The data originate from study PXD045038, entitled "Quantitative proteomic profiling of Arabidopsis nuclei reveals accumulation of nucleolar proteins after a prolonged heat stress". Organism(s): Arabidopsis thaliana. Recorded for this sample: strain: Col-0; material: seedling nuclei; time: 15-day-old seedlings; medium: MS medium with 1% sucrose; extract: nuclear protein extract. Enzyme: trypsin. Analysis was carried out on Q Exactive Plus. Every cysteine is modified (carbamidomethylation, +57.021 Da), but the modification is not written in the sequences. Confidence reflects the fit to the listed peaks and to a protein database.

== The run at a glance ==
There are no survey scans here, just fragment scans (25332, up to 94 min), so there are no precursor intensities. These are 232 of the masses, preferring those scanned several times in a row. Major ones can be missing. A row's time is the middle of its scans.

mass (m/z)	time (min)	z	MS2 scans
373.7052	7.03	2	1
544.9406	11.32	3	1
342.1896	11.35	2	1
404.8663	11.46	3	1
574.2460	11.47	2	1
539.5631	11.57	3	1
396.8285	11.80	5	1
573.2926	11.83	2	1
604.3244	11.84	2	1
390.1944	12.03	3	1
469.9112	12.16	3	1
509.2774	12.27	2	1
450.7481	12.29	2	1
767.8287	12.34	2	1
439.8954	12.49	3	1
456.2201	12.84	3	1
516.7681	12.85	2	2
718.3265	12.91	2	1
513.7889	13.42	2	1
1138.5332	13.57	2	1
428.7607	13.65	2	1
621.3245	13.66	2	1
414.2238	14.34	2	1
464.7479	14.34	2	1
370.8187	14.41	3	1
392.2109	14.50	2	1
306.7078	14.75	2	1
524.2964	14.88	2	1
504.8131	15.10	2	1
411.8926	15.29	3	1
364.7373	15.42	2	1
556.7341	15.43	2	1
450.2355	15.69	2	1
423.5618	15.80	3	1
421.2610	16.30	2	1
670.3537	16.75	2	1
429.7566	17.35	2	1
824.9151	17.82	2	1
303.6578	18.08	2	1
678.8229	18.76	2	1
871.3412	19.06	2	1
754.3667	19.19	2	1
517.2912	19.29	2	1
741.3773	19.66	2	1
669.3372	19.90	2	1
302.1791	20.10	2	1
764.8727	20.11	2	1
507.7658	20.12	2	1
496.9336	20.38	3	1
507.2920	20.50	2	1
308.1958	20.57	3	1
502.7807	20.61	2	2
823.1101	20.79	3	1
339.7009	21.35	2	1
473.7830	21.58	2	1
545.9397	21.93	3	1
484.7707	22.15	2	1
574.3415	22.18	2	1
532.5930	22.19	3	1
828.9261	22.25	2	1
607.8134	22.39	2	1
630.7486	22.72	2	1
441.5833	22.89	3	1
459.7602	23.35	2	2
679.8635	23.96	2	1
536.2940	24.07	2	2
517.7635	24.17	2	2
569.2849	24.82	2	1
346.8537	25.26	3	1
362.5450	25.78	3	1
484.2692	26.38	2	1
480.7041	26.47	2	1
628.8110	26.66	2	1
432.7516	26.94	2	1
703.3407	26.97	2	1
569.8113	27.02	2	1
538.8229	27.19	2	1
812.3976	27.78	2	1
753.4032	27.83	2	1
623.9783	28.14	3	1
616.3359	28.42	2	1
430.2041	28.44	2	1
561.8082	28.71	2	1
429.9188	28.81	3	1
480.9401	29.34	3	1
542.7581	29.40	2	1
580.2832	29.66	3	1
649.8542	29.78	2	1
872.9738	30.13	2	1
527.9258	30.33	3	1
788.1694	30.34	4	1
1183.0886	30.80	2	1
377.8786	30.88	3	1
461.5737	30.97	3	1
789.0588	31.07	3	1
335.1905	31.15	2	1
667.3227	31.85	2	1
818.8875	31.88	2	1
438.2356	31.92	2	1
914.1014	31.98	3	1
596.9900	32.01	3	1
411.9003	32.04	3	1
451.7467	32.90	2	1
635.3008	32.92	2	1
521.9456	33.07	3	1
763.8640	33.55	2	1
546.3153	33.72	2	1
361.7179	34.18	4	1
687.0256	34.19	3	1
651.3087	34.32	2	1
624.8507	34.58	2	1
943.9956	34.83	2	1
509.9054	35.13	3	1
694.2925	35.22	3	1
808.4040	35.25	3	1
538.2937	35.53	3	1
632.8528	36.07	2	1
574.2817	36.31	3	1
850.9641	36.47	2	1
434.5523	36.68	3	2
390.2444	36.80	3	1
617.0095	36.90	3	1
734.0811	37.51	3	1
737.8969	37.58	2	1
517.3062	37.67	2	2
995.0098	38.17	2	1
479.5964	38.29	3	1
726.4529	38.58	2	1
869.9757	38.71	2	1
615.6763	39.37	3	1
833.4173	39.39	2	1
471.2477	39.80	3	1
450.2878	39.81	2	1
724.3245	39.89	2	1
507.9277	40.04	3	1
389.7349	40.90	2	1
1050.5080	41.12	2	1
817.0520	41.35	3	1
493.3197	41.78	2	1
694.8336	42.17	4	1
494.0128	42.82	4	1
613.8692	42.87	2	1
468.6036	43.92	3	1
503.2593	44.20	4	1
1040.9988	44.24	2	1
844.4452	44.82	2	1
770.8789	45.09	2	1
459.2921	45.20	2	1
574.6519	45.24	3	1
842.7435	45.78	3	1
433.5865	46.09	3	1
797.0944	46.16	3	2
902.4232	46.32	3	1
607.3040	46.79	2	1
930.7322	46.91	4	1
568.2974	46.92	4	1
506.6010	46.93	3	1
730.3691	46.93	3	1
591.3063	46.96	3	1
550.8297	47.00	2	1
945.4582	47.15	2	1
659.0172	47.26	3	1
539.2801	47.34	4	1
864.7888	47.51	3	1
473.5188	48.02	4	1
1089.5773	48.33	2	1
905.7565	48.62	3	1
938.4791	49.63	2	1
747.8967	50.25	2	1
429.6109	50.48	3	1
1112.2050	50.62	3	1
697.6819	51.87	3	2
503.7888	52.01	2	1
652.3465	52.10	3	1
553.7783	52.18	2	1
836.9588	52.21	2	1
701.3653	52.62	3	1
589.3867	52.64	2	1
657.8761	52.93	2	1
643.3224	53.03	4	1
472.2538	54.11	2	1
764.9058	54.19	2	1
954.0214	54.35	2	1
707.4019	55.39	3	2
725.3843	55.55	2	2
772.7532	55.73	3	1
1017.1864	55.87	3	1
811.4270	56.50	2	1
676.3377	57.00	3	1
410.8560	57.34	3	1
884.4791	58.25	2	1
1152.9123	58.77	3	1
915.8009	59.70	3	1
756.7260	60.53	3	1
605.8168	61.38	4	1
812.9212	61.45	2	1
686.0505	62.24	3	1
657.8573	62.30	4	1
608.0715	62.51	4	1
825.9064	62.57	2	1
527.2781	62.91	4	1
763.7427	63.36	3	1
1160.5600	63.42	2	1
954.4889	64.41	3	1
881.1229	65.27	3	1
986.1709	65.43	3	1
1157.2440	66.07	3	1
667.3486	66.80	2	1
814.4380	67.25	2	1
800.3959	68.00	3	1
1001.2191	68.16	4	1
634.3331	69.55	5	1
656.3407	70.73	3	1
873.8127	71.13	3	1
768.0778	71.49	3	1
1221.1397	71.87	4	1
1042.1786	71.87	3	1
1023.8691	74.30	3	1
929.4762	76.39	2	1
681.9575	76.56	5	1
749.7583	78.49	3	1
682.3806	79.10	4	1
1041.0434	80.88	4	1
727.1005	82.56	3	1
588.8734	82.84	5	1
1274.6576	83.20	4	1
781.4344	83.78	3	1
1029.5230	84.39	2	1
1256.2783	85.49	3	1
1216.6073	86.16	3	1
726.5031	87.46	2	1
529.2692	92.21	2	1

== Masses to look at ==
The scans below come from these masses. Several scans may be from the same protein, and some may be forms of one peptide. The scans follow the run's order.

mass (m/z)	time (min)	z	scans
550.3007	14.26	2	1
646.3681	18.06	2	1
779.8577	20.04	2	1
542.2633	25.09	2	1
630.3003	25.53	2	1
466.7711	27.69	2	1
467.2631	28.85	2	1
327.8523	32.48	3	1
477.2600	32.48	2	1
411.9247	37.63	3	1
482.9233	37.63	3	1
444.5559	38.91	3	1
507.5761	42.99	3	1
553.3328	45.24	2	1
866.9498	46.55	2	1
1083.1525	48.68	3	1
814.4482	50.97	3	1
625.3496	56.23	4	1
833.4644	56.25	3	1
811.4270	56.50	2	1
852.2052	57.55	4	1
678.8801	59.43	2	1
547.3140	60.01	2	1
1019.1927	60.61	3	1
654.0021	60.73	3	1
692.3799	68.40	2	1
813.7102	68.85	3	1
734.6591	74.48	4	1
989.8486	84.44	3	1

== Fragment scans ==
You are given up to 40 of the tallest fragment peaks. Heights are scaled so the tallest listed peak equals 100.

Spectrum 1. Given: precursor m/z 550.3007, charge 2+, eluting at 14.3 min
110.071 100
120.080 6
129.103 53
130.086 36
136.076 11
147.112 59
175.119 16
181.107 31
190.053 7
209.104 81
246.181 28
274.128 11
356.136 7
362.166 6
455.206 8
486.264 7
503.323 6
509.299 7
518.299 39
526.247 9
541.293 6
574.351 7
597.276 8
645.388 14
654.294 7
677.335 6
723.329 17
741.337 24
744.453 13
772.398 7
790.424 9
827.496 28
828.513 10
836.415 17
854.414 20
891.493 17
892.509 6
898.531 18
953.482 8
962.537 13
Proposed peptide: HAM[Oxidation]VAAGSLVK
ID confidence: secure, 99%
Competing matches: none
Peak identities:
110.071 100 imm. H
120.080 6 n/a
129.103 53 y1-H2O+
130.086 36 y1-NH3+
136.076 11 n/a
147.112 59 y1+
175.119 16 n/a
181.107 31 a2+
190.053 7 n/a
209.104 81 b2+
246.181 28 y2+
274.128 11 n/a
356.136 7 b3+
362.166 6 b8-H2O++
455.206 8 b4+
486.264 7 n/a
503.323 6 y5+
509.299 7 n/a
518.299 39 precursor-CH4SO++
526.247 9 b5+
541.293 6 precursor-H2O++
574.351 7 y6+
597.276 8 b6+
645.388 14 y7+
654.294 7 b7+
677.335 6 b8-CH4SO+
723.329 17 b8-H2O+
741.337 24 b8+
744.453 13 y8+
772.398 7 n/a
790.424 9 n/a
827.496 28 y9-CH4SO+
828.513 10 n/a
836.415 17 b9-H2O+
854.414 20 b9+
891.493 17 y9+
892.509 6 n/a
898.531 18 y10-CH4SO+
953.482 8 b10+
962.537 13 y10+

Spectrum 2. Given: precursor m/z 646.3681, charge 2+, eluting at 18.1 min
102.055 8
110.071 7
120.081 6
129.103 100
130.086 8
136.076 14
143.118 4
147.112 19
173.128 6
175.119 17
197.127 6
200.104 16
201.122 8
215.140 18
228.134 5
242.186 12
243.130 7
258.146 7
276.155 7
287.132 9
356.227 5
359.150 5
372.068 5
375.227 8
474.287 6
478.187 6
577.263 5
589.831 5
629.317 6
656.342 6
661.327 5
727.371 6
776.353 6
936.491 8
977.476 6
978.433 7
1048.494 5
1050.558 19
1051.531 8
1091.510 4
Proposed peptide: IKNYEAVVVEK
ID confidence: secure, 99%
Competing matches: none
Peak identities:
102.055 8 imm. E
110.071 7 n/a
120.081 6 n/a
129.103 100 y1-H2O+
130.086 8 y1-NH3+
136.076 14 imm. Y
143.118 4 n/a
147.112 19 y1+
173.128 6 n/a
175.119 17 n/a
197.127 6 n/a
200.104 16 n/a
201.122 8 n/a
215.140 18 n/a
228.134 5 n/a
242.186 12 b2+
243.130 7 n/a
258.146 7 y2-H2O+
276.155 7 y2+
287.132 9 n/a
356.227 5 b3+
359.150 5 n/a
372.068 5 n/a
375.227 8 y3+
474.287 6 y4+
478.187 6 n/a
577.263 5 n/a
589.831 5 y10++
629.317 6 n/a
656.342 6 n/a
661.327 5 n/a
727.371 6 n/a
776.353 6 n/a
936.491 8 y8+
977.476 6 n/a
978.433 7 n/a
1048.494 5 n/a
1050.558 19 y9+
1051.531 8 n/a
1091.510 4 n/a

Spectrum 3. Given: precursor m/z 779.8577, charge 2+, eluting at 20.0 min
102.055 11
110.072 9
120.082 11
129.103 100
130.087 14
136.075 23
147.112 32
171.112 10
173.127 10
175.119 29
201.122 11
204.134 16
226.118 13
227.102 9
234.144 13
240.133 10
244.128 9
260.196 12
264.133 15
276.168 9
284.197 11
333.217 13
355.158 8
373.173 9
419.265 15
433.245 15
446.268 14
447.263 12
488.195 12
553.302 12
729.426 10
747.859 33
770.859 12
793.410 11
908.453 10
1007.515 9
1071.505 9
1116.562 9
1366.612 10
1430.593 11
Proposed peptide: KDEDYDSM[Oxidation]LGITR
ID confidence: secure, 99%
Competing matches: none
Peak identities:
102.055 11 imm. E
110.072 9 n/a
120.082 11 n/a
129.103 100 n/a
130.087 14 n/a
136.075 23 imm. Y
147.112 32 n/a
171.112 10 n/a
173.127 10 n/a
175.119 29 y1+
201.122 11 n/a
204.134 16 n/a
226.118 13 b2-H2O+
227.102 9 b2-NH3+
234.144 13 n/a
240.133 10 n/a
244.128 9 b2+
260.196 12 n/a
264.133 15 n/a
276.168 9 y2+
284.197 11 int LGI
333.217 13 n/a
355.158 8 b3-H2O+
373.173 9 b3+
419.265 15 n/a
433.245 15 n/a
446.268 14 y4+
447.263 12 n/a
488.195 12 b4+
553.302 12 n/a
729.426 10 y7-CH4SO+
747.859 33 n/a
770.859 12 precursor-H2O++
793.410 11 y7+
908.453 10 y8+
1007.515 9 y9-CH4SO+
1071.505 9 y9+
1116.562 9 n/a
1366.612 10 y12-CH4SO+
1430.593 11 y12+

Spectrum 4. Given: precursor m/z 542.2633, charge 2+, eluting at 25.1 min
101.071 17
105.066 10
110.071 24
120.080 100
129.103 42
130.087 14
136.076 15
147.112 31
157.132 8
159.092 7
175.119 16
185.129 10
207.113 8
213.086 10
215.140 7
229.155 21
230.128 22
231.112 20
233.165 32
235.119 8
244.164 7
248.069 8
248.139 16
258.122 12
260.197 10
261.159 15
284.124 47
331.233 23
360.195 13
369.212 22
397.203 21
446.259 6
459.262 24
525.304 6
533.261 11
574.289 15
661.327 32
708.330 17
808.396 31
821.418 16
Proposed peptide: QFFSDVANR
ID confidence: secure, 99%
Competing matches: none
Peak identities:
101.071 17 a1+
105.066 10 n/a
110.071 24 n/a
120.080 100 imm. F
129.103 42 n/a
130.087 14 n/a
136.076 15 n/a
147.112 31 n/a
157.132 8 n/a
159.092 7 n/a
175.119 16 y1+
185.129 10 n/a
207.113 8 n/a
213.086 10 n/a
215.140 7 n/a
229.155 21 n/a
230.128 22 n/a
231.112 20 n/a
233.165 32 n/a
235.119 8 n/a
244.164 7 n/a
248.069 8 n/a
248.139 16 a2+
258.122 12 b2-H2O+
260.197 10 n/a
261.159 15 n/a
284.124 47 n/a
331.233 23 n/a
360.195 13 y3+
369.212 22 n/a
397.203 21 n/a
446.259 6 n/a
459.262 24 y4+
525.304 6 n/a
533.261 11 precursor-H2O++
574.289 15 y5+
661.327 32 y6+
708.330 17 n/a
808.396 31 y7+
821.418 16 n/a

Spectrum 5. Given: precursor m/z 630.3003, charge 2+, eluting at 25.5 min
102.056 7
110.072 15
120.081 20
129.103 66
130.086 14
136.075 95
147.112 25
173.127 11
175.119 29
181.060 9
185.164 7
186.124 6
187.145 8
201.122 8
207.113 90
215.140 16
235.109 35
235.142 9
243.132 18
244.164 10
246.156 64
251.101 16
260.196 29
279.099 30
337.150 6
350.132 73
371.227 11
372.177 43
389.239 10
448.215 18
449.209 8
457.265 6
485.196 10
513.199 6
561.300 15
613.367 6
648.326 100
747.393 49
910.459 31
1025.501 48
Proposed peptide: AYDYVSISDAR
ID confidence: secure, 99%
Competing matches: none
Peak identities:
102.056 7 n/a
110.072 15 n/a
120.081 20 n/a
129.103 66 n/a
130.086 14 n/a
136.075 95 imm. Y
147.112 25 n/a
173.127 11 int SI-CO
175.119 29 y1+
181.060 9 n/a
185.164 7 n/a
186.124 6 n/a
187.145 8 n/a
201.122 8 int SI
207.113 90 a2+
215.140 16 n/a
235.109 35 b2+
235.142 9 n/a
243.132 18 n/a
244.164 10 n/a
246.156 64 y2+
251.101 16 int YD-CO
260.196 29 n/a
279.099 30 int YD
337.150 6 n/a
350.132 73 b3+
371.227 11 n/a
372.177 43 n/a
389.239 10 n/a
448.215 18 y4+
449.209 8 n/a
457.265 6 n/a
485.196 10 n/a
513.199 6 b4+
561.300 15 y5+
613.367 6 n/a
648.326 100 y6+
747.393 49 y7+
910.459 31 y8+
1025.501 48 y9+

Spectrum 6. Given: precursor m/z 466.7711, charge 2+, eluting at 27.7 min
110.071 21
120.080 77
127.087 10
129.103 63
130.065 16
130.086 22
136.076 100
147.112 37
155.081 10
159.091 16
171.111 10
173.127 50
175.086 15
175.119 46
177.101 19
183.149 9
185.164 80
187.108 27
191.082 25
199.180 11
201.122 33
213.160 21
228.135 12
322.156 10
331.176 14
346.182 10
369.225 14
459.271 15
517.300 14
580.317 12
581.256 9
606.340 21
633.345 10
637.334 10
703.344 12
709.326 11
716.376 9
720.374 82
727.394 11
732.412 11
Proposed peptide: VINFINGR
ID confidence: secure, 99%
Competing matches: none
Peak identities:
110.071 21 n/a
120.080 77 imm. F
127.087 10 n/a
129.103 63 n/a
130.065 16 n/a
130.086 22 n/a
136.076 100 n/a
147.112 37 n/a
155.081 10 n/a
159.091 16 n/a
171.111 10 n/a
173.127 50 n/a
175.086 15 n/a
175.119 46 y1+
177.101 19 n/a
183.149 9 n/a
185.164 80 a2+
187.108 27 n/a
191.082 25 n/a
199.180 11 n/a
201.122 33 n/a
213.160 21 b2+
228.135 12 n/a
322.156 10 n/a
331.176 14 n/a
346.182 10 y3+
369.225 14 n/a
459.271 15 y4+
517.300 14 n/a
580.317 12 n/a
581.256 9 n/a
606.340 21 y5+
633.345 10 n/a
637.334 10 n/a
703.344 12 y6-NH3+
709.326 11 n/a
716.376 9 n/a
720.374 82 y6+
727.394 11 n/a
732.412 11 n/a

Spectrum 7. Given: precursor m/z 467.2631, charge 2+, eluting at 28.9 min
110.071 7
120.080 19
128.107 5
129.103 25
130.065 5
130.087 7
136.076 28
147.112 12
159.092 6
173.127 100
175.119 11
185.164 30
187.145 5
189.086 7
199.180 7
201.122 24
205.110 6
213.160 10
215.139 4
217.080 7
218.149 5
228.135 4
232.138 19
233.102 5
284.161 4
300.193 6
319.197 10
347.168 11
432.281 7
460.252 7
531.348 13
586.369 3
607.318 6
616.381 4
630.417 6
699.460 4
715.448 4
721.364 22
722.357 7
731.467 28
Compared with scan 6, the neutral mass is about 0.98 Da heavier. The peaks in common include that scan's b2+ and y1+. Moved by the same mass: scan 6's y3+ to 347.17, y4+ to 460.25, y5+ to 607.32, y6+ to 721.36.
Proposed peptide: VINFIN[Deamidated]GR
ID confidence: secure, 99%
Competing matches: none
Peak identities:
110.071 7 n/a
120.080 19 imm. F
128.107 5 n/a
129.103 25 n/a
130.065 5 n/a
130.087 7 n/a
136.076 28 n/a
147.112 12 n/a
159.092 6 n/a
173.127 100 n/a
175.119 11 y1+
185.164 30 a2+
187.145 5 n/a
189.086 7 n/a
199.180 7 n/a
201.122 24 n/a
205.110 6 n/a
213.160 10 b2+
215.139 4 n/a
217.080 7 n/a
218.149 5 n/a
228.135 4 n/a
232.138 19 y2+
233.102 5 n/a
284.161 4 n/a
300.193 6 n/a
319.197 10 n/a
347.168 11 y3+
432.281 7 n/a
460.252 7 y4+
531.348 13 n/a
586.369 3 n/a
607.318 6 y5+
616.381 4 n/a
630.417 6 n/a
699.460 4 n/a
715.448 4 n/a
721.364 22 y6+
722.357 7 n/a
731.467 28 n/a

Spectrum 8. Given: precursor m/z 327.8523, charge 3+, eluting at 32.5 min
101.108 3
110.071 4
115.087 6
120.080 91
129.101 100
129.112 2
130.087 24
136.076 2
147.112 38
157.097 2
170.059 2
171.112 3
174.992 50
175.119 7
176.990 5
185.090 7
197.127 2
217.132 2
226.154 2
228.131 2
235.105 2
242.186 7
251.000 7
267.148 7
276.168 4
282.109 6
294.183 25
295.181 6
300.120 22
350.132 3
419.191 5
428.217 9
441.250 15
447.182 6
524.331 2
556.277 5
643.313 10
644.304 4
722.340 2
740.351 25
Proposed peptide: LKPSDFFK
ID confidence: secure, 99%
Competing matches: none
Peak identities:
101.108 3 imm. K
110.071 4 n/a
115.087 6 n/a
120.080 91 imm. F
129.101 100 y1-H2O+
129.112 2 n/a
130.087 24 y1-NH3+
136.076 2 n/a
147.112 38 y1+
157.097 2 int PS-CO
170.059 2 n/a
171.112 3 n/a
174.992 50 n/a
175.119 7 n/a
176.990 5 n/a
185.090 7 int PS
197.127 2 n/a
217.132 2 n/a
226.154 2 int KP
228.131 2 n/a
235.105 2 n/a
242.186 7 b2+
251.000 7 n/a
267.148 7 n/a
276.168 4 y2-H2O+
282.109 6 int PSD-H2O
294.183 25 y2+
295.181 6 n/a
300.120 22 int PSD
350.132 3 int SDF
419.191 5 n/a
428.217 9 int KPSD
441.250 15 y3+
447.182 6 n/a
524.331 2 n/a
556.277 5 y4+
643.313 10 y5+
644.304 4 n/a
722.340 2 y6-H2O+
740.351 25 y6+

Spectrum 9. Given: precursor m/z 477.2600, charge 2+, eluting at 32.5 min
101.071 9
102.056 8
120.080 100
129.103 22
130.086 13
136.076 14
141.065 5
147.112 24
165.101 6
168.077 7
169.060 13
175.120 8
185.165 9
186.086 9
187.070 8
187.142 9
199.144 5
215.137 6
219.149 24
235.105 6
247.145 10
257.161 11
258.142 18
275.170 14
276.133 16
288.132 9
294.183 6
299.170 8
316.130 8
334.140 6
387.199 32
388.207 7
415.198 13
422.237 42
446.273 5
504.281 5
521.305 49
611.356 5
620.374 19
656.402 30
Proposed peptide: EGFVVFQK
ID confidence: secure, 99%
Competing matches: none
Peak identities:
101.071 9 imm. Q
102.056 8 a1+
120.080 100 imm. F
129.103 22 y1-H2O+
130.086 13 y1-NH3+
136.076 14 n/a
141.065 5 n/a
147.112 24 y1+
165.101 6 n/a
168.077 7 n/a
169.060 13 b2-H2O+
175.120 8 n/a
185.165 9 n/a
186.086 9 n/a
187.070 8 b2+
187.142 9 n/a
199.144 5 int VV
215.137 6 n/a
219.149 24 int FV-CO
235.105 6 n/a
247.145 10 int FV
257.161 11 y2-H2O+
258.142 18 y2-NH3+
275.170 14 y2+
276.133 16 int FQ
288.132 9 n/a
294.183 6 n/a
299.170 8 n/a
316.130 8 b3-H2O+
334.140 6 b3+
387.199 32 n/a
388.207 7 n/a
415.198 13 b4-H2O+
422.237 42 y3+
446.273 5 n/a
504.281 5 y4-NH3+
521.305 49 y4+
611.356 5 n/a
620.374 19 y5+
656.402 30 n/a

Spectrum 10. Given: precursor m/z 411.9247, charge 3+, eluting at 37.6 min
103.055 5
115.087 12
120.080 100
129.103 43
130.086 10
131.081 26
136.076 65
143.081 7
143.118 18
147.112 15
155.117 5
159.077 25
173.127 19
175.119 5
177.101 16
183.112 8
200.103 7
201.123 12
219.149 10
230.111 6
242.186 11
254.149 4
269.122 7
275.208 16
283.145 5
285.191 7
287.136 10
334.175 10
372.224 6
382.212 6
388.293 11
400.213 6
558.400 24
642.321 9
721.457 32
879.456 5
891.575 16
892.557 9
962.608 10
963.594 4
Proposed peptide: LSAAGIYGILKK
ID confidence: secure, 99%
Competing matches: none
Peak identities:
103.055 5 n/a
115.087 12 int AA-CO
120.080 100 n/a
129.103 43 y1-H2O+
130.086 10 y1-NH3+
131.081 26 int SA-CO
136.076 65 imm. Y
143.081 7 int AA
143.118 18 n/a
147.112 15 y1+
155.117 5 n/a
159.077 25 int SA
173.127 19 a2+
175.119 5 n/a
177.101 16 n/a
183.112 8 b2-H2O+
200.103 7 int AAG
201.123 12 b2+
219.149 10 n/a
230.111 6 n/a
242.186 11 int LK
254.149 4 b3-H2O+
269.122 7 n/a
275.208 16 y2+
283.145 5 n/a
285.191 7 n/a
287.136 10 int SAAG
334.175 10 int GIY
372.224 6 a5+
382.212 6 b5-H2O+
388.293 11 y3+
400.213 6 b5+
558.400 24 y5+
642.321 9 n/a
721.457 32 y6+
879.456 5 n/a
891.575 16 y8+
892.557 9 n/a
962.608 10 y9+
963.594 4 n/a

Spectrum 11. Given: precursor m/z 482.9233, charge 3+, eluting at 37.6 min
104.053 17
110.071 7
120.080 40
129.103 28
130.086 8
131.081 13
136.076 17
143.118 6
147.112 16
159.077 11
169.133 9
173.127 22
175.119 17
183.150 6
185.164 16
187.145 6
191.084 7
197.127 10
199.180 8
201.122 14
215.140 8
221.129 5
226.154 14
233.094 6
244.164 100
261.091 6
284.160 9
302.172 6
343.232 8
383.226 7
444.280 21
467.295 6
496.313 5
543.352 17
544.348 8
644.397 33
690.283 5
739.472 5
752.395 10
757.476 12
Proposed peptide: none found

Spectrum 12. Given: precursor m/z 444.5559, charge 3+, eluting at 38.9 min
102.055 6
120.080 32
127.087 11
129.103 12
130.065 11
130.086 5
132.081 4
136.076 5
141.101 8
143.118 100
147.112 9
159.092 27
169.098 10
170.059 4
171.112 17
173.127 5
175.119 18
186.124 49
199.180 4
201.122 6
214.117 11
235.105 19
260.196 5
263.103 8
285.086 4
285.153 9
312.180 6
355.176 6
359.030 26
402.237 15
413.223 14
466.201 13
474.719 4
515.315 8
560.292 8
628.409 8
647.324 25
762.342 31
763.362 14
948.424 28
Proposed peptide: GLNVWDSFTHR
ID confidence: secure, 99%
Competing matches: none
Peak identities:
102.055 6 n/a
120.080 32 imm. F
127.087 11 n/a
129.103 12 n/a
130.065 11 n/a
130.086 5 n/a
132.081 4 n/a
136.076 5 n/a
141.101 8 n/a
143.118 100 a2+
147.112 9 n/a
159.092 27 imm. W
169.098 10 n/a
170.059 4 n/a
171.112 17 b2+
173.127 5 n/a
175.119 18 y1+
186.124 49 int NV-CO
199.180 4 n/a
201.122 6 n/a
214.117 11 int NV
235.105 19 int SF
260.196 5 n/a
263.103 8 n/a
285.086 4 n/a
285.153 9 b3+
312.180 6 y2+
355.176 6 n/a
359.030 26 n/a
402.237 15 n/a
413.223 14 y3+
466.201 13 y7-NH3++
474.719 4 y7++
515.315 8 n/a
560.292 8 y4+
628.409 8 n/a
647.324 25 y5+
762.342 31 y6+
763.362 14 n/a
948.424 28 y7+

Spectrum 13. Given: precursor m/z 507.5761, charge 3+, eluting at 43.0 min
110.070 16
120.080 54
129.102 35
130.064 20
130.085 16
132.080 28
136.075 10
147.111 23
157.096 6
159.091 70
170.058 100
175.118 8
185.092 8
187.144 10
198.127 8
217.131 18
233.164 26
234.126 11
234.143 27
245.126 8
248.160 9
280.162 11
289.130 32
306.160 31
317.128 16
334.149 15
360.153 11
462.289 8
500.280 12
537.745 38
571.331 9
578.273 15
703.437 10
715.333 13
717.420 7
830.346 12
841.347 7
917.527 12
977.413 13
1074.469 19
Proposed peptide: WFLPFDHSQESK
ID confidence: secure, 99%
Competing matches: none
Peak identities:
110.070 16 imm. H
120.080 54 imm. F
129.102 35 y1-H2O+
130.064 20 n/a
130.085 16 y1-NH3+
132.080 28 n/a
136.075 10 n/a
147.111 23 y1+
157.096 6 n/a
159.091 70 imm. W
170.058 100 n/a
175.118 8 n/a
185.092 8 n/a
187.144 10 n/a
198.127 8 n/a
217.131 18 int PF-CO
233.164 26 n/a
234.126 11 n/a
234.143 27 y2+
245.126 8 int PF
248.160 9 n/a
280.162 11 n/a
289.130 32 n/a
306.160 31 a2+
317.128 16 n/a
334.149 15 b2+
360.153 11 int PFD
462.289 8 n/a
500.280 12 n/a
537.745 38 y9++
571.331 9 n/a
578.273 15 y5+
703.437 10 n/a
715.333 13 y6+
717.420 7 n/a
830.346 12 y7+
841.347 7 n/a
917.527 12 n/a
977.413 13 y8+
1074.469 19 y9+

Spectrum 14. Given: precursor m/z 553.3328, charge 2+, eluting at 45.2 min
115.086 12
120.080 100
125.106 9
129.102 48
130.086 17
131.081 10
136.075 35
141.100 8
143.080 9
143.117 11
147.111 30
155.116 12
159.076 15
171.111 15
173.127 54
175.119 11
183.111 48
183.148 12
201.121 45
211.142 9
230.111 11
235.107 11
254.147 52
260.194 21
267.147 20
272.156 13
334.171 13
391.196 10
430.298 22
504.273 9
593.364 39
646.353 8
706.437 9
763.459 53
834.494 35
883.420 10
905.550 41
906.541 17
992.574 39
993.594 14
Compared with scan 10, this peptide measures about 128.10 Da lighter. The peaks in common include that scan's b2+ and y1+. Moved by the same mass: scan 10's y3+ to 260.19 (y2+ here), y5+ to 430.30 (y4+ here), y6+ to 593.36 (y5+ here), y8+ to 763.46 (y7+ here), y9+ to 834.49 (y8+ here).
Proposed peptide: LSAAGIYGILK
ID confidence: secure, 99%
Competing matches: none
Peak identities:
115.086 12 int AA-CO
120.080 100 n/a
125.106 9 n/a
129.102 48 y1-H2O+
130.086 17 y1-NH3+
131.081 10 int SA-CO
136.075 35 imm. Y
141.100 8 n/a
143.080 9 int AA
143.117 11 int GI-CO
147.111 30 y1+
155.116 12 n/a
159.076 15 int SA
171.111 15 int GI
173.127 54 a2+
175.119 11 n/a
183.111 48 b2-H2O+
183.148 12 n/a
201.121 45 b2+
211.142 9 n/a
230.111 11 int SAA
235.107 11 n/a
254.147 52 b3-H2O+
260.194 21 y2+
267.147 20 n/a
272.156 13 b3+
334.171 13 int GIY
391.196 10 int GIYG
430.298 22 y4+
504.273 9 n/a
593.364 39 y5+
646.353 8 n/a
706.437 9 y6+
763.459 53 y7+
834.494 35 y8+
883.420 10 n/a
905.550 41 y9+
906.541 17 n/a
992.574 39 y10+
993.594 14 n/a

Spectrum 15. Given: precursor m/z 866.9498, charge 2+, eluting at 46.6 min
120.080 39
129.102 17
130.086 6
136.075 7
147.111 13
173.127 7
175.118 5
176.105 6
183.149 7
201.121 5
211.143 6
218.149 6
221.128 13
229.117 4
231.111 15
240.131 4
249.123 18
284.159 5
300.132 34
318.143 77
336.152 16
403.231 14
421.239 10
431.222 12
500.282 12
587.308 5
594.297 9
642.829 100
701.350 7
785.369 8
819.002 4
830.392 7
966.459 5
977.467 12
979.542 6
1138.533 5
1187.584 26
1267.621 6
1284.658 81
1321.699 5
Proposed peptide: FTSLPPLFENSPNAAK
ID confidence: secure, 99%
Competing matches: none
Peak identities:
120.080 39 imm. F
129.102 17 y1-H2O+
130.086 6 y1-NH3+
136.075 7 n/a
147.111 13 y1+
173.127 7 n/a
175.118 5 n/a
176.105 6 n/a
183.149 7 int LP-CO
201.121 5 y2-NH3+
211.143 6 int LP
218.149 6 y2+
221.128 13 a2+
229.117 4 n/a
231.111 15 b2-H2O+
240.131 4 n/a
249.123 18 b2+
284.159 5 n/a
300.132 34 n/a
318.143 77 b3-H2O+
336.152 16 b3+
403.231 14 y4+
421.239 10 n/a
431.222 12 b4-H2O+
500.282 12 y5+
587.308 5 y6+
594.297 9 y11++
642.829 100 y12++
701.350 7 y7+
785.369 8 n/a
819.002 4 n/a
830.392 7 y8+
966.459 5 n/a
977.467 12 y9+
979.542 6 n/a
1138.533 5 n/a
1187.584 26 y11+
1267.621 6 y12-NH3+
1284.658 81 y12+
1321.699 5 n/a

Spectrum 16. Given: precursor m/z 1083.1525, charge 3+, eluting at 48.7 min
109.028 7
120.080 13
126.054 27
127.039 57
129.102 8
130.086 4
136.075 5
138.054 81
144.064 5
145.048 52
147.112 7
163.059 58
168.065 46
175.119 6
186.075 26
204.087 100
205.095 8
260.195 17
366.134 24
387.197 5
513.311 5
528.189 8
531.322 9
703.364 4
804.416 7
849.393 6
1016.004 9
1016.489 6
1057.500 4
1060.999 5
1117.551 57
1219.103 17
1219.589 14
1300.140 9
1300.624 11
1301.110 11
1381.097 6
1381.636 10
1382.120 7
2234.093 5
Proposed peptide: FGLSYVDFAN[Glycan:HexNAc2Hex5]ITGDRDLK
ID confidence: probable, 90%
Competing matches: none
Peak identities:
109.028 7 n/a
120.080 13 imm. F
126.054 27 n/a
127.039 57 n/a
129.102 8 y1-H2O+
130.086 4 y1-NH3+
136.075 5 imm. Y
138.054 81 HexNAc fragment oxonium
144.064 5 HexNAc fragment oxonium
145.048 52 n/a
147.112 7 y1+
163.059 58 n/a
168.065 46 HexNAc-2H2O oxonium
175.119 6 n/a
186.075 26 HexNAc-H2O oxonium
204.087 100 HexNAc oxonium
205.095 8 b2+
260.195 17 y2+
366.134 24 HexHexNAc oxonium
387.197 5 b4-H2O+
513.311 5 y4-H2O+
528.189 8 Hex2HexNAc oxonium
531.322 9 y4+
703.364 4 y6+
804.416 7 y7+
849.393 6 n/a
1016.004 9 Y0++
1016.489 6 n/a
1057.500 4 n/a
1060.999 5 n/a
1117.551 57 Y1++
1219.103 17 n/a
1219.589 14 n/a
1300.140 9 n/a
1300.624 11 n/a
1301.110 11 n/a
1381.097 6 n/a
1381.636 10 n/a
1382.120 7 n/a
2234.093 5 Y1+

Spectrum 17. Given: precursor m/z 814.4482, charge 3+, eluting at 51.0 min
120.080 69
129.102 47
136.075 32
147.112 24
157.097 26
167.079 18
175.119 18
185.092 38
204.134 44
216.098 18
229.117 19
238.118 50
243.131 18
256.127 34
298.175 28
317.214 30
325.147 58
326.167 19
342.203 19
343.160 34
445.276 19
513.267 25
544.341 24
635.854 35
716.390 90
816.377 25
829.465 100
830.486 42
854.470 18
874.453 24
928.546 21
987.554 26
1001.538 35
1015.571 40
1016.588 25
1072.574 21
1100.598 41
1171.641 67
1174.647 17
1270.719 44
Proposed peptide: SPLVDKDVFVAPSASVIGDVQIGK
ID confidence: secure, 99%
Competing matches: none
Peak identities:
120.080 69 imm. F
129.102 47 y1-H2O+
136.075 32 n/a
147.112 24 y1+
157.097 26 a2+
167.079 18 b2-H2O+
175.119 18 n/a
185.092 38 b2+
204.134 44 y2+
216.098 18 n/a
229.117 19 n/a
238.118 50 int APS-H2O
243.131 18 n/a
256.127 34 int APS
298.175 28 b3+
317.214 30 y3+
325.147 58 n/a
326.167 19 n/a
342.203 19 n/a
343.160 34 int DVQ
445.276 19 y4+
513.267 25 n/a
544.341 24 y5+
635.854 35 y13++
716.390 90 y7+
816.377 25 n/a
829.465 100 y8+
830.486 42 n/a
854.470 18 b8+
874.453 24 n/a
928.546 21 y9+
987.554 26 n/a
1001.538 35 b9+
1015.571 40 y10+
1016.588 25 n/a
1072.574 21 y21++
1100.598 41 b10+
1171.641 67 b11+
1174.647 17 n/a
1270.719 44 y13+

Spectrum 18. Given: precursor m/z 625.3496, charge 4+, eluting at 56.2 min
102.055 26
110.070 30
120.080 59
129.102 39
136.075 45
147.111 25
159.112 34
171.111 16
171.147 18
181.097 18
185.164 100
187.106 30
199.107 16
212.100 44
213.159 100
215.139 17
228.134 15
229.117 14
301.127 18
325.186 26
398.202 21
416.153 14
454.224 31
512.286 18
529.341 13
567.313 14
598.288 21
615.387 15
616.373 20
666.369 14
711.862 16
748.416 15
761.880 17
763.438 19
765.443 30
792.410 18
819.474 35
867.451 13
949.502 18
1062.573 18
Proposed peptide: IVVPNLEIVVIEGGHHFIQQEK
ID confidence: uncertain, 60%
Competing matches: anything else - uncertain, 40%
Peak identities:
102.055 26 imm. E
110.070 30 imm. H
120.080 59 imm. F
129.102 39 y1-H2O+
136.075 45 n/a
147.111 25 y1+
159.112 34 n/a
171.111 16 n/a
171.147 18 n/a
181.097 18 n/a
185.164 100 a2+
187.106 30 n/a
199.107 16 n/a
212.100 44 n/a
213.159 100 b2+
215.139 17 n/a
228.134 15 n/a
229.117 14 n/a
301.127 18 n/a
325.186 26 int PNL
398.202 21 n/a
416.153 14 n/a
454.224 31 int PNLE
512.286 18 n/a
529.341 13 n/a
567.313 14 n/a
598.288 21 n/a
615.387 15 n/a
616.373 20 n/a
666.369 14 n/a
711.862 16 y12++
748.416 15 b7-NH3+
761.880 17 n/a
763.438 19 n/a
765.443 30 b7+
792.410 18 y6+
819.474 35 n/a
867.451 13 y15++
949.502 18 n/a
1062.573 18 n/a

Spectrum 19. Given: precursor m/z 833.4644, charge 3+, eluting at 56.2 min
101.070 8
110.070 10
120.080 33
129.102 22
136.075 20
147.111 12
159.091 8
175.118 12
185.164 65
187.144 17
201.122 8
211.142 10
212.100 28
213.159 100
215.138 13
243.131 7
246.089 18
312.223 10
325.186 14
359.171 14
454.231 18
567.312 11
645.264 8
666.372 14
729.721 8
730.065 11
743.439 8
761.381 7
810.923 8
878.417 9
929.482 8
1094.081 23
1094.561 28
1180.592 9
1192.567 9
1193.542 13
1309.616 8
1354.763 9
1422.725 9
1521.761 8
Proposed peptide: IVVPNLEIVVIEGGHHFIQQEK
ID confidence: probable, 90%
Competing matches: none
Peak identities:
101.070 8 imm. Q
110.070 10 imm. H
120.080 33 imm. F
129.102 22 y1-H2O+
136.075 20 n/a
147.111 12 y1+
159.091 8 n/a
175.118 12 n/a
185.164 65 a2+
187.144 17 n/a
201.122 8 n/a
211.142 10 n/a
212.100 28 int PN
213.159 100 b2+
215.138 13 int LE-CO
243.131 7 int LE
246.089 18 n/a
312.223 10 b3+
325.186 14 int PNL
359.171 14 n/a
454.231 18 n/a
567.312 11 int PNLEI
645.264 8 n/a
666.372 14 n/a
729.721 8 y19+++
730.065 11 n/a
743.439 8 n/a
761.381 7 y13++
810.923 8 y14++
878.417 9 n/a
929.482 8 y7+
1094.081 23 y19++
1094.561 28 n/a
1180.592 9 y10+
1192.567 9 n/a
1193.542 13 n/a
1309.616 8 y11+
1354.763 9 n/a
1422.725 9 y12+
1521.761 8 y13+

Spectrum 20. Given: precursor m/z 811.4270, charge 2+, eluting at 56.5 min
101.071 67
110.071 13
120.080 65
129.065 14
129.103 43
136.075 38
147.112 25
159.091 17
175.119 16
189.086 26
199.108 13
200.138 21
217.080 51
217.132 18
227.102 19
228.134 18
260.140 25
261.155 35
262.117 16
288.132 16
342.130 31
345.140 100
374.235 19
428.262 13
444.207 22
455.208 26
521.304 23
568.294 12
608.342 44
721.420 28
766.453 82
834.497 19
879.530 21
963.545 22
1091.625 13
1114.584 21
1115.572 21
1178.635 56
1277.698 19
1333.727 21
Proposed peptide: SEQVSQEILSFLNK
ID confidence: secure, 99%
Competing matches: none
Peak identities:
101.071 67 imm. Q
110.071 13 n/a
120.080 65 imm. F
129.065 14 n/a
129.103 43 y1-H2O+
136.075 38 n/a
147.112 25 y1+
159.091 17 n/a
175.119 16 n/a
189.086 26 a2+
199.108 13 n/a
200.138 21 int QV-CO
217.080 51 b2+
217.132 18 n/a
227.102 19 n/a
228.134 18 int QV
260.140 25 n/a
261.155 35 y2+
262.117 16 n/a
288.132 16 n/a
342.130 31 n/a
345.140 100 b3+
374.235 19 y3+
428.262 13 n/a
444.207 22 b4+
455.208 26 n/a
521.304 23 y4+
568.294 12 n/a
608.342 44 y5+
721.420 28 y6+
766.453 82 n/a
834.497 19 y7+
879.530 21 n/a
963.545 22 y8+
1091.625 13 n/a
1114.584 21 n/a
1115.572 21 n/a
1178.635 56 y10+
1277.698 19 y11+
1333.727 21 n/a

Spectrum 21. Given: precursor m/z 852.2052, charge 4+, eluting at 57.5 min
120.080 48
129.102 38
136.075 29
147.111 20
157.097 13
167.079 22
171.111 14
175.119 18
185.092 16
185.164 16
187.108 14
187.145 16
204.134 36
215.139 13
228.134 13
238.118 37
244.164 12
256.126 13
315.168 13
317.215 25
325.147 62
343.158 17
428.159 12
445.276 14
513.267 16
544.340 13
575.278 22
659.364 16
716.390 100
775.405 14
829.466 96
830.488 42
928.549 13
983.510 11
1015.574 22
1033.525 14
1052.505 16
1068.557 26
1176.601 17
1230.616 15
Compared with scan 17, this peptide measures about 964.47 Da heavier. The peaks in common include scan 17's y2+, y3+, y4+, y5+, y7+, y8+, y9+ and y10+.
Proposed peptide: TLM[Oxidation]NVFDKSPLVDKDVFVAPSASVIGDVQIGK
ID confidence: probable, 90%
Competing matches: none
Peak identities:
120.080 48 imm. F
129.102 38 y1-H2O+
136.075 29 n/a
147.111 20 y1+
157.097 13 int SP-CO
167.079 22 int SP-H2O
171.111 14 int VA
175.119 18 n/a
185.092 16 int SP
185.164 16 n/a
187.108 14 y2-NH3+
187.145 16 a2+
204.134 36 y2+
215.139 13 b2+
228.134 13 int VQ
238.118 37 int APS-H2O
244.164 12 n/a
256.126 13 int APS
315.168 13 n/a
317.215 25 y3+
325.147 62 n/a
343.158 17 int DVQ
428.159 12 n/a
445.276 14 y4+
513.267 16 n/a
544.340 13 y5+
575.278 22 b5+
659.364 16 y6+
716.390 100 y7+
775.405 14 n/a
829.466 96 y8+
830.488 42 n/a
928.549 13 y9+
983.510 11 b17++
1015.574 22 y10+
1033.525 14 n/a
1052.505 16 b9+
1068.557 26 b19++
1176.601 17 n/a
1230.616 15 b23-H2O++

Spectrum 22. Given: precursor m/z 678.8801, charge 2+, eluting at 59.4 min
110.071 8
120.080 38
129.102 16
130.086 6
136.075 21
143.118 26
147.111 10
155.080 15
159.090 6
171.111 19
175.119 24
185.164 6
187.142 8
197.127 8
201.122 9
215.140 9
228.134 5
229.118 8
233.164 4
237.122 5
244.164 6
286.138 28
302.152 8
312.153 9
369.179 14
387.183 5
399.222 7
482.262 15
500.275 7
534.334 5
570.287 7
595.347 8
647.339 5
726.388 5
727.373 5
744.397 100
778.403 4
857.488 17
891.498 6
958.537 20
Proposed peptide: GLDLTIPPFIDR
ID confidence: secure, 99%
Competing matches: none
Peak identities:
110.071 8 n/a
120.080 38 imm. F
129.102 16 n/a
130.086 6 n/a
136.075 21 n/a
143.118 26 a2+
147.111 10 n/a
155.080 15 n/a
159.090 6 n/a
171.111 19 b2+
175.119 24 y1+
185.164 6 n/a
187.142 8 int LT-CO
197.127 8 int LT-H2O
201.122 9 int LD-CO
215.140 9 int LT
228.134 5 n/a
229.118 8 int LD
233.164 4 n/a
237.122 5 n/a
244.164 6 n/a
286.138 28 b3+
302.152 8 n/a
312.153 9 n/a
369.179 14 n/a
387.183 5 n/a
399.222 7 b4+
482.262 15 b5-H2O+
500.275 7 b5+
534.334 5 n/a
570.287 7 int PPFID
595.347 8 b6-H2O+
647.339 5 y5+
726.388 5 y6-H2O+
727.373 5 y6-NH3+
744.397 100 y6+
778.403 4 n/a
857.488 17 y7+
891.498 6 n/a
958.537 20 y8+

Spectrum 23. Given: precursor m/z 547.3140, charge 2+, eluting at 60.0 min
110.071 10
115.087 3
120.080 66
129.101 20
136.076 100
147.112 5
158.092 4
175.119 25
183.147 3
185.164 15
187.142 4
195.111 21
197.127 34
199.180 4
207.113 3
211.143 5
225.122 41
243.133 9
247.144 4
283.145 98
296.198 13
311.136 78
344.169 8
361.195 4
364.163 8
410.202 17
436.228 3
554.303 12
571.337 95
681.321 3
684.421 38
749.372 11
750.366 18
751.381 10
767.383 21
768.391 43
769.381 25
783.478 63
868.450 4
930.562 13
Proposed peptide: YFVIPLWR
ID confidence: secure, 99%
Competing matches: none
Peak identities:
110.071 10 n/a
115.087 3 n/a
120.080 66 imm. F
129.101 20 n/a
136.076 100 imm. Y
147.112 5 n/a
158.092 4 y1-NH3+
175.119 25 y1+
183.147 3 int IP-CO
185.164 15 n/a
187.142 4 n/a
195.111 21 n/a
197.127 34 n/a
199.180 4 n/a
207.113 3 n/a
211.143 5 int IP
225.122 41 n/a
243.133 9 n/a
247.144 4 int FV
283.145 98 a2+
296.198 13 n/a
311.136 78 b2+
344.169 8 y2-NH3+
361.195 4 y2+
364.163 8 n/a
410.202 17 b3+
436.228 3 n/a
554.303 12 y4-NH3+
571.337 95 y4+
681.321 3 n/a
684.421 38 y5+
749.372 11 n/a
750.366 18 n/a
751.381 10 n/a
767.383 21 n/a
768.391 43 n/a
769.381 25 n/a
783.478 63 y6+
868.450 4 n/a
930.562 13 y7+

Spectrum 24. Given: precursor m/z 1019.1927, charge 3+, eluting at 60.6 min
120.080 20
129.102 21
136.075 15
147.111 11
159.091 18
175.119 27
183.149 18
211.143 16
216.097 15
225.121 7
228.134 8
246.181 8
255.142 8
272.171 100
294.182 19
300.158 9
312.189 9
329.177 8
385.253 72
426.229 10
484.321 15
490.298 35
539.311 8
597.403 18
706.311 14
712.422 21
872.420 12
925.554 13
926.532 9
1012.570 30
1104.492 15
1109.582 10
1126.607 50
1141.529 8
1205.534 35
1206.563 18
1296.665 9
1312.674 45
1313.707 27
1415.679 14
Proposed peptide: DSTM[Oxidation]VRPATETPITNLWNSNVDLVIPR
ID confidence: secure, 99%
Competing matches: none
Peak identities:
120.080 20 n/a
129.102 21 n/a
136.075 15 n/a
147.111 11 n/a
159.091 18 imm. W
175.119 27 y1+
183.149 18 int PI-CO
211.143 16 int PI
216.097 15 int TN
225.121 7 n/a
228.134 8 int NL
246.181 8 n/a
255.142 8 y2-NH3+
272.171 100 y2+
294.182 19 n/a
300.158 9 n/a
312.189 9 int TPI
329.177 8 int ITN
385.253 72 y3+
426.229 10 int PITN
484.321 15 y4+
490.298 35 n/a
539.311 8 int PITNL
597.403 18 y5+
706.311 14 b6+
712.422 21 y6+
872.420 12 b16++
925.554 13 y8+
926.532 9 n/a
1012.570 30 y9+
1104.492 15 b10+
1109.582 10 y10-NH3+
1126.607 50 y10+
1141.529 8 n/a
1205.534 35 b11+
1206.563 18 n/a
1296.665 9 n/a
1312.674 45 y11+
1313.707 27 n/a
1415.679 14 b13+

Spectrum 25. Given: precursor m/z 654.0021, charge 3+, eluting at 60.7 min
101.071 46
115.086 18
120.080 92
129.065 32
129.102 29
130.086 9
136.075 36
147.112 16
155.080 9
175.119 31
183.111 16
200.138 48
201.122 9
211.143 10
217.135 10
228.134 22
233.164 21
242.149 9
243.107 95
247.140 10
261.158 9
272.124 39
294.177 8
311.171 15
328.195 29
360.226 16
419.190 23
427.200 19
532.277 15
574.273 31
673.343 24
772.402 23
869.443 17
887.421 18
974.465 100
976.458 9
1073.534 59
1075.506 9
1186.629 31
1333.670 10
Proposed peptide: GANIGDVFLVSDVVFHDR
ID confidence: secure, 99%
Competing matches: none
Peak identities:
101.071 46 a2+
115.086 18 n/a
120.080 92 imm. F
129.065 32 b2+
129.102 29 n/a
130.086 9 n/a
136.075 36 n/a
147.112 16 n/a
155.080 9 n/a
175.119 31 y1+
183.111 16 n/a
200.138 48 int NI-CO
201.122 9 n/a
211.143 10 n/a
217.135 10 n/a
228.134 22 int NI
233.164 21 int FL-CO
242.149 9 n/a
243.107 95 b3+
247.140 10 n/a
261.158 9 int FL
272.124 39 int GDV
294.177 8 n/a
311.171 15 n/a
328.195 29 n/a
360.226 16 int VFL
419.190 23 int GDVF
427.200 19 y3+
532.277 15 n/a
574.273 31 y4+
673.343 24 y5+
772.402 23 y6+
869.443 17 b9-H2O+
887.421 18 y7+
974.465 100 y8+
976.458 9 n/a
1073.534 59 y9+
1075.506 9 n/a
1186.629 31 y10+
1333.670 10 y11+

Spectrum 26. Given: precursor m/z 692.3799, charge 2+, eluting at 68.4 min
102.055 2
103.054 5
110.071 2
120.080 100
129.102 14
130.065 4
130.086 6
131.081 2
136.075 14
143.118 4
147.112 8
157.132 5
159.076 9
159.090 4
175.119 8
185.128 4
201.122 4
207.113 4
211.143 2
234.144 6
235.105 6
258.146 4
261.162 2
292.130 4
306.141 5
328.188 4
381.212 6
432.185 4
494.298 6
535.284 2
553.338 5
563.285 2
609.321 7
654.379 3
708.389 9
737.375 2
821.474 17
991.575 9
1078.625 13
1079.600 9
Proposed peptide: TGFSGILVDLFSK
ID confidence: secure, 99%
Competing matches: none
Peak identities:
102.055 2 n/a
103.054 5 n/a
110.071 2 n/a
120.080 100 imm. F
129.102 14 y1-H2O+
130.065 4 n/a
130.086 6 y1-NH3+
131.081 2 a2+
136.075 14 n/a
143.118 4 n/a
147.112 8 y1+
157.132 5 n/a
159.076 9 b2+
159.090 4 n/a
175.119 8 n/a
185.128 4 n/a
201.122 4 n/a
207.113 4 int FS-CO
211.143 2 n/a
234.144 6 y2+
235.105 6 int FS
258.146 4 int SGI
261.162 2 n/a
292.130 4 int GFS
306.141 5 b3+
328.188 4 n/a
381.212 6 y3+
432.185 4 b5-H2O+
494.298 6 y4+
535.284 2 a6+
553.338 5 n/a
563.285 2 b6+
609.321 7 y5+
654.379 3 n/a
708.389 9 y6+
737.375 2 n/a
821.474 17 y7+
991.575 9 y9+
1078.625 13 y10+
1079.600 9 n/a

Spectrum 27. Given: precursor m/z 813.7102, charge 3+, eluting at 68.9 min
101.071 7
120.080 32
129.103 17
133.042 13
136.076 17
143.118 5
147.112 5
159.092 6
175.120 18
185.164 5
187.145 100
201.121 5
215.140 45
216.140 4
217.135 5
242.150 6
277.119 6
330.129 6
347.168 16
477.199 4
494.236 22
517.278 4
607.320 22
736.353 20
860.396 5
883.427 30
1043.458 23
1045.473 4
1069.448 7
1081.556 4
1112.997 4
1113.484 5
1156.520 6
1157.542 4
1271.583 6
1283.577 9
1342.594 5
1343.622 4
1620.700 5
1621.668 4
Proposed peptide: TIVDDFKDYADLCFELFGDR
ID confidence: secure, 99%
Competing matches: none
Peak identities:
101.071 7 n/a
120.080 32 imm. F
129.103 17 n/a
133.042 13 imm. C(cam)
136.076 17 imm. Y
143.118 5 n/a
147.112 5 n/a
159.092 6 n/a
175.120 18 y1+
185.164 5 n/a
187.145 100 a2+
201.121 5 n/a
215.140 45 b2+
216.140 4 n/a
217.135 5 n/a
242.150 6 n/a
277.119 6 int FE
330.129 6 int VDD
347.168 16 y3+
477.199 4 int VDDF
494.236 22 y4+
517.278 4 n/a
607.320 22 y5+
736.353 20 y6+
860.396 5 n/a
883.427 30 y7+
1043.458 23 y8+
1045.473 4 n/a
1069.448 7 n/a
1081.556 4 n/a
1112.997 4 y18++
1113.484 5 n/a
1156.520 6 n/a
1157.542 4 n/a
1271.583 6 y10+
1283.577 9 b11+
1342.594 5 y11+
1343.622 4 n/a
1620.700 5 y13+
1621.668 4 n/a

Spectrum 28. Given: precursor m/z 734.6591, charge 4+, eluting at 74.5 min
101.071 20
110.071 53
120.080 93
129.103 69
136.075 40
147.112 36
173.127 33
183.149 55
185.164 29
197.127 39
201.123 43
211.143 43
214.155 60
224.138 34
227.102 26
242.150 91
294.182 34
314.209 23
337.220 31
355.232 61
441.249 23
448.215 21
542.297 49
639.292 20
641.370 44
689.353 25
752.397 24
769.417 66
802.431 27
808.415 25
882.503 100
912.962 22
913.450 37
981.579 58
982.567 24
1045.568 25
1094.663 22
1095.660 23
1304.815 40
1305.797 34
Proposed peptide: QLIPEVDHSAGIHSFPLLVLQVTFFK
ID confidence: probable, 90%
Competing matches: none
Peak identities:
101.071 20 a1+
110.071 53 imm. H
120.080 93 imm. F
129.103 69 y1-H2O+
136.075 40 n/a
147.112 36 y1+
173.127 33 int VT-CO
183.149 55 int IP-CO
185.164 29 n/a
197.127 39 n/a
201.123 43 int VT
211.143 43 int IP
214.155 60 a2+
224.138 34 b2-H2O+
227.102 26 int PE
242.150 91 b2+
294.182 34 y2+
314.209 23 n/a
337.220 31 b3-H2O+
355.232 61 b3+
441.249 23 y3+
448.215 21 n/a
542.297 49 y4+
639.292 20 n/a
641.370 44 y5+
689.353 25 n/a
752.397 24 y6-NH3+
769.417 66 y6+
802.431 27 n/a
808.415 25 n/a
882.503 100 y7+
912.962 22 b17-NH3++
913.450 37 n/a
981.579 58 y8+
982.567 24 n/a
1045.568 25 n/a
1094.663 22 y9+
1095.660 23 y9+ 13C
1304.815 40 y11+
1305.797 34 n/a

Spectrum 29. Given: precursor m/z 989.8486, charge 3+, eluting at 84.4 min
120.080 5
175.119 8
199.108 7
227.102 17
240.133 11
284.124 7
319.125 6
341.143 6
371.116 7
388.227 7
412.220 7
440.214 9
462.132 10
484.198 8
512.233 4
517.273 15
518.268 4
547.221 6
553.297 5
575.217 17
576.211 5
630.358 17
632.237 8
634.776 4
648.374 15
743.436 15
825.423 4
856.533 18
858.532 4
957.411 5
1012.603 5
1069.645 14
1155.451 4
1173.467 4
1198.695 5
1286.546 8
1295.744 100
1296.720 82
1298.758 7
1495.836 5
Proposed peptide: not identified

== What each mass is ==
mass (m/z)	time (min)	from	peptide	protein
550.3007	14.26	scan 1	HAM[Oxidation]VAAGSLVK	GAMMACA2
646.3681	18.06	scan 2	IKNYEAVVVEK	CYS4
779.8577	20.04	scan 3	KDEDYDSM[Oxidation]LGITR	GAMMACA2
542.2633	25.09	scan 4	QFFSDVANR	Water stress and hypersensitive response domain-containing protein (A0A384KR80)
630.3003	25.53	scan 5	AYDYVSISDAR	RPN12A
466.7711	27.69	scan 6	VINFINGR	MTN1
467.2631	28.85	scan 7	VINFIN[Deamidated]GR	MTN1
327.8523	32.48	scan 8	LKPSDFFK	soluble epoxide hydrolase (A0A7G2ERS0)
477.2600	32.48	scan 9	EGFVVFQK	RPN12A
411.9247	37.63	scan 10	LSAAGIYGILKK	HXK1 (or a close relative)
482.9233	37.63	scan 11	unlabelled	-
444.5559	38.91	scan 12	GLNVWDSFTHR	TGG1
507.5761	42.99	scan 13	WFLPFDHSQESK	TGG1
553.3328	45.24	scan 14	LSAAGIYGILK	HXK1 (or a close relative)
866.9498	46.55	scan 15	FTSLPPLFENSPNAAK	RPN12A
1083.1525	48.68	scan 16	FGLSYVDFAN[Glycan:HexNAc2Hex5]ITGDRDLK	TGG1
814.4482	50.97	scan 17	SPLVDKDVFVAPSASVIGDVQIGK	GAMMACA2
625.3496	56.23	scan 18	IVVPNLEIVVIEGGHHFIQQEK (uncertain)	soluble epoxide hydrolase (A0A7G2ERS0), if the peptide is right
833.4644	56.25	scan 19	IVVPNLEIVVIEGGHHFIQQEK	soluble epoxide hydrolase (A0A7G2ERS0)
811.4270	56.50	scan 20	SEQVSQEILSFLNK	soluble epoxide hydrolase (A0A7G2ERS0)
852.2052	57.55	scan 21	TLM[Oxidation]NVFDKSPLVDKDVFVAPSASVIGDVQIGK	GAMMACA2
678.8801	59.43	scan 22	GLDLTIPPFIDR	HST
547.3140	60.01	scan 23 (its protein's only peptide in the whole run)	YFVIPLWR	hypothetical protein (A0A7G2EH92) (rests on one peptide)
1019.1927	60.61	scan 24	DSTM[Oxidation]VRPATETPITNLWNSNVDLVIPR	HST
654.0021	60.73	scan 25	GANIGDVFLVSDVVFHDR	MTN1
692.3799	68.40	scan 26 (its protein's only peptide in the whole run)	TGFSGILVDLFSK	S-adenosyl-L-methionine-dependent methyltransferases superfamily protein (A0A654GDJ5) (rests on one peptide)
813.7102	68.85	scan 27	TIVDDFKDYADLCFELFGDR	TGG1
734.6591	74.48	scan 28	QLIPEVDHSAGIHSFPLLVLQVTFFK	HST
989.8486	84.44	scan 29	unlabelled	-

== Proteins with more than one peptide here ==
- Scans 1, 3, 17 and 21: 4 peptides of Gamma carbonic anhydrase 2, mitochondrial (GAMMACA2, Q9C6B3). These scans cover residues 44-75, 160-170 and 238-250 of its 278 residues.
- Scans 5, 9 and 15: 3 peptides of 26S proteasome non-ATPase regulatory subunit 8 homolog A (RPN12A, Q9SGW3). These scans cover residues 41-56, 194-204 and 230-237 of its 267 residues.
- Scans 6, 7 and 25: 2 peptides of 5'-methylthioadenosine nucleosidase (MTN1, Q9T0I8). These scans cover residues 124-141 and 255-262 of its 267 residues.
- Scans 8, 19 and 20: 3 peptides of soluble epoxide hydrolase (AT9943_LOCUS13297, A0A7G2ERS0). These scans cover residues 138-145 and 283-318 of its 323 residues. Scan 18 may belong here too.
- Scans 10 and 14: 2 peptides of Hexokinase-1 (HXK1, Q42525). These scans cover residues 409-420 of its 496 residues. Each could also come from a close relative.
- Scans 12, 13, 16 and 27: 4 peptides of Myrosinase 1 (TGG1, P37702). These scans cover residues 65-75, 177-196, 279-290 and 484-501 of its 541 residues.
- Scans 22, 24 and 28: 3 peptides of Shikimate O-hydroxycinnamoyltransferase (HST, Q9FI78). These scans cover residues 7-33, 116-141 and 174-185 of its 433 residues.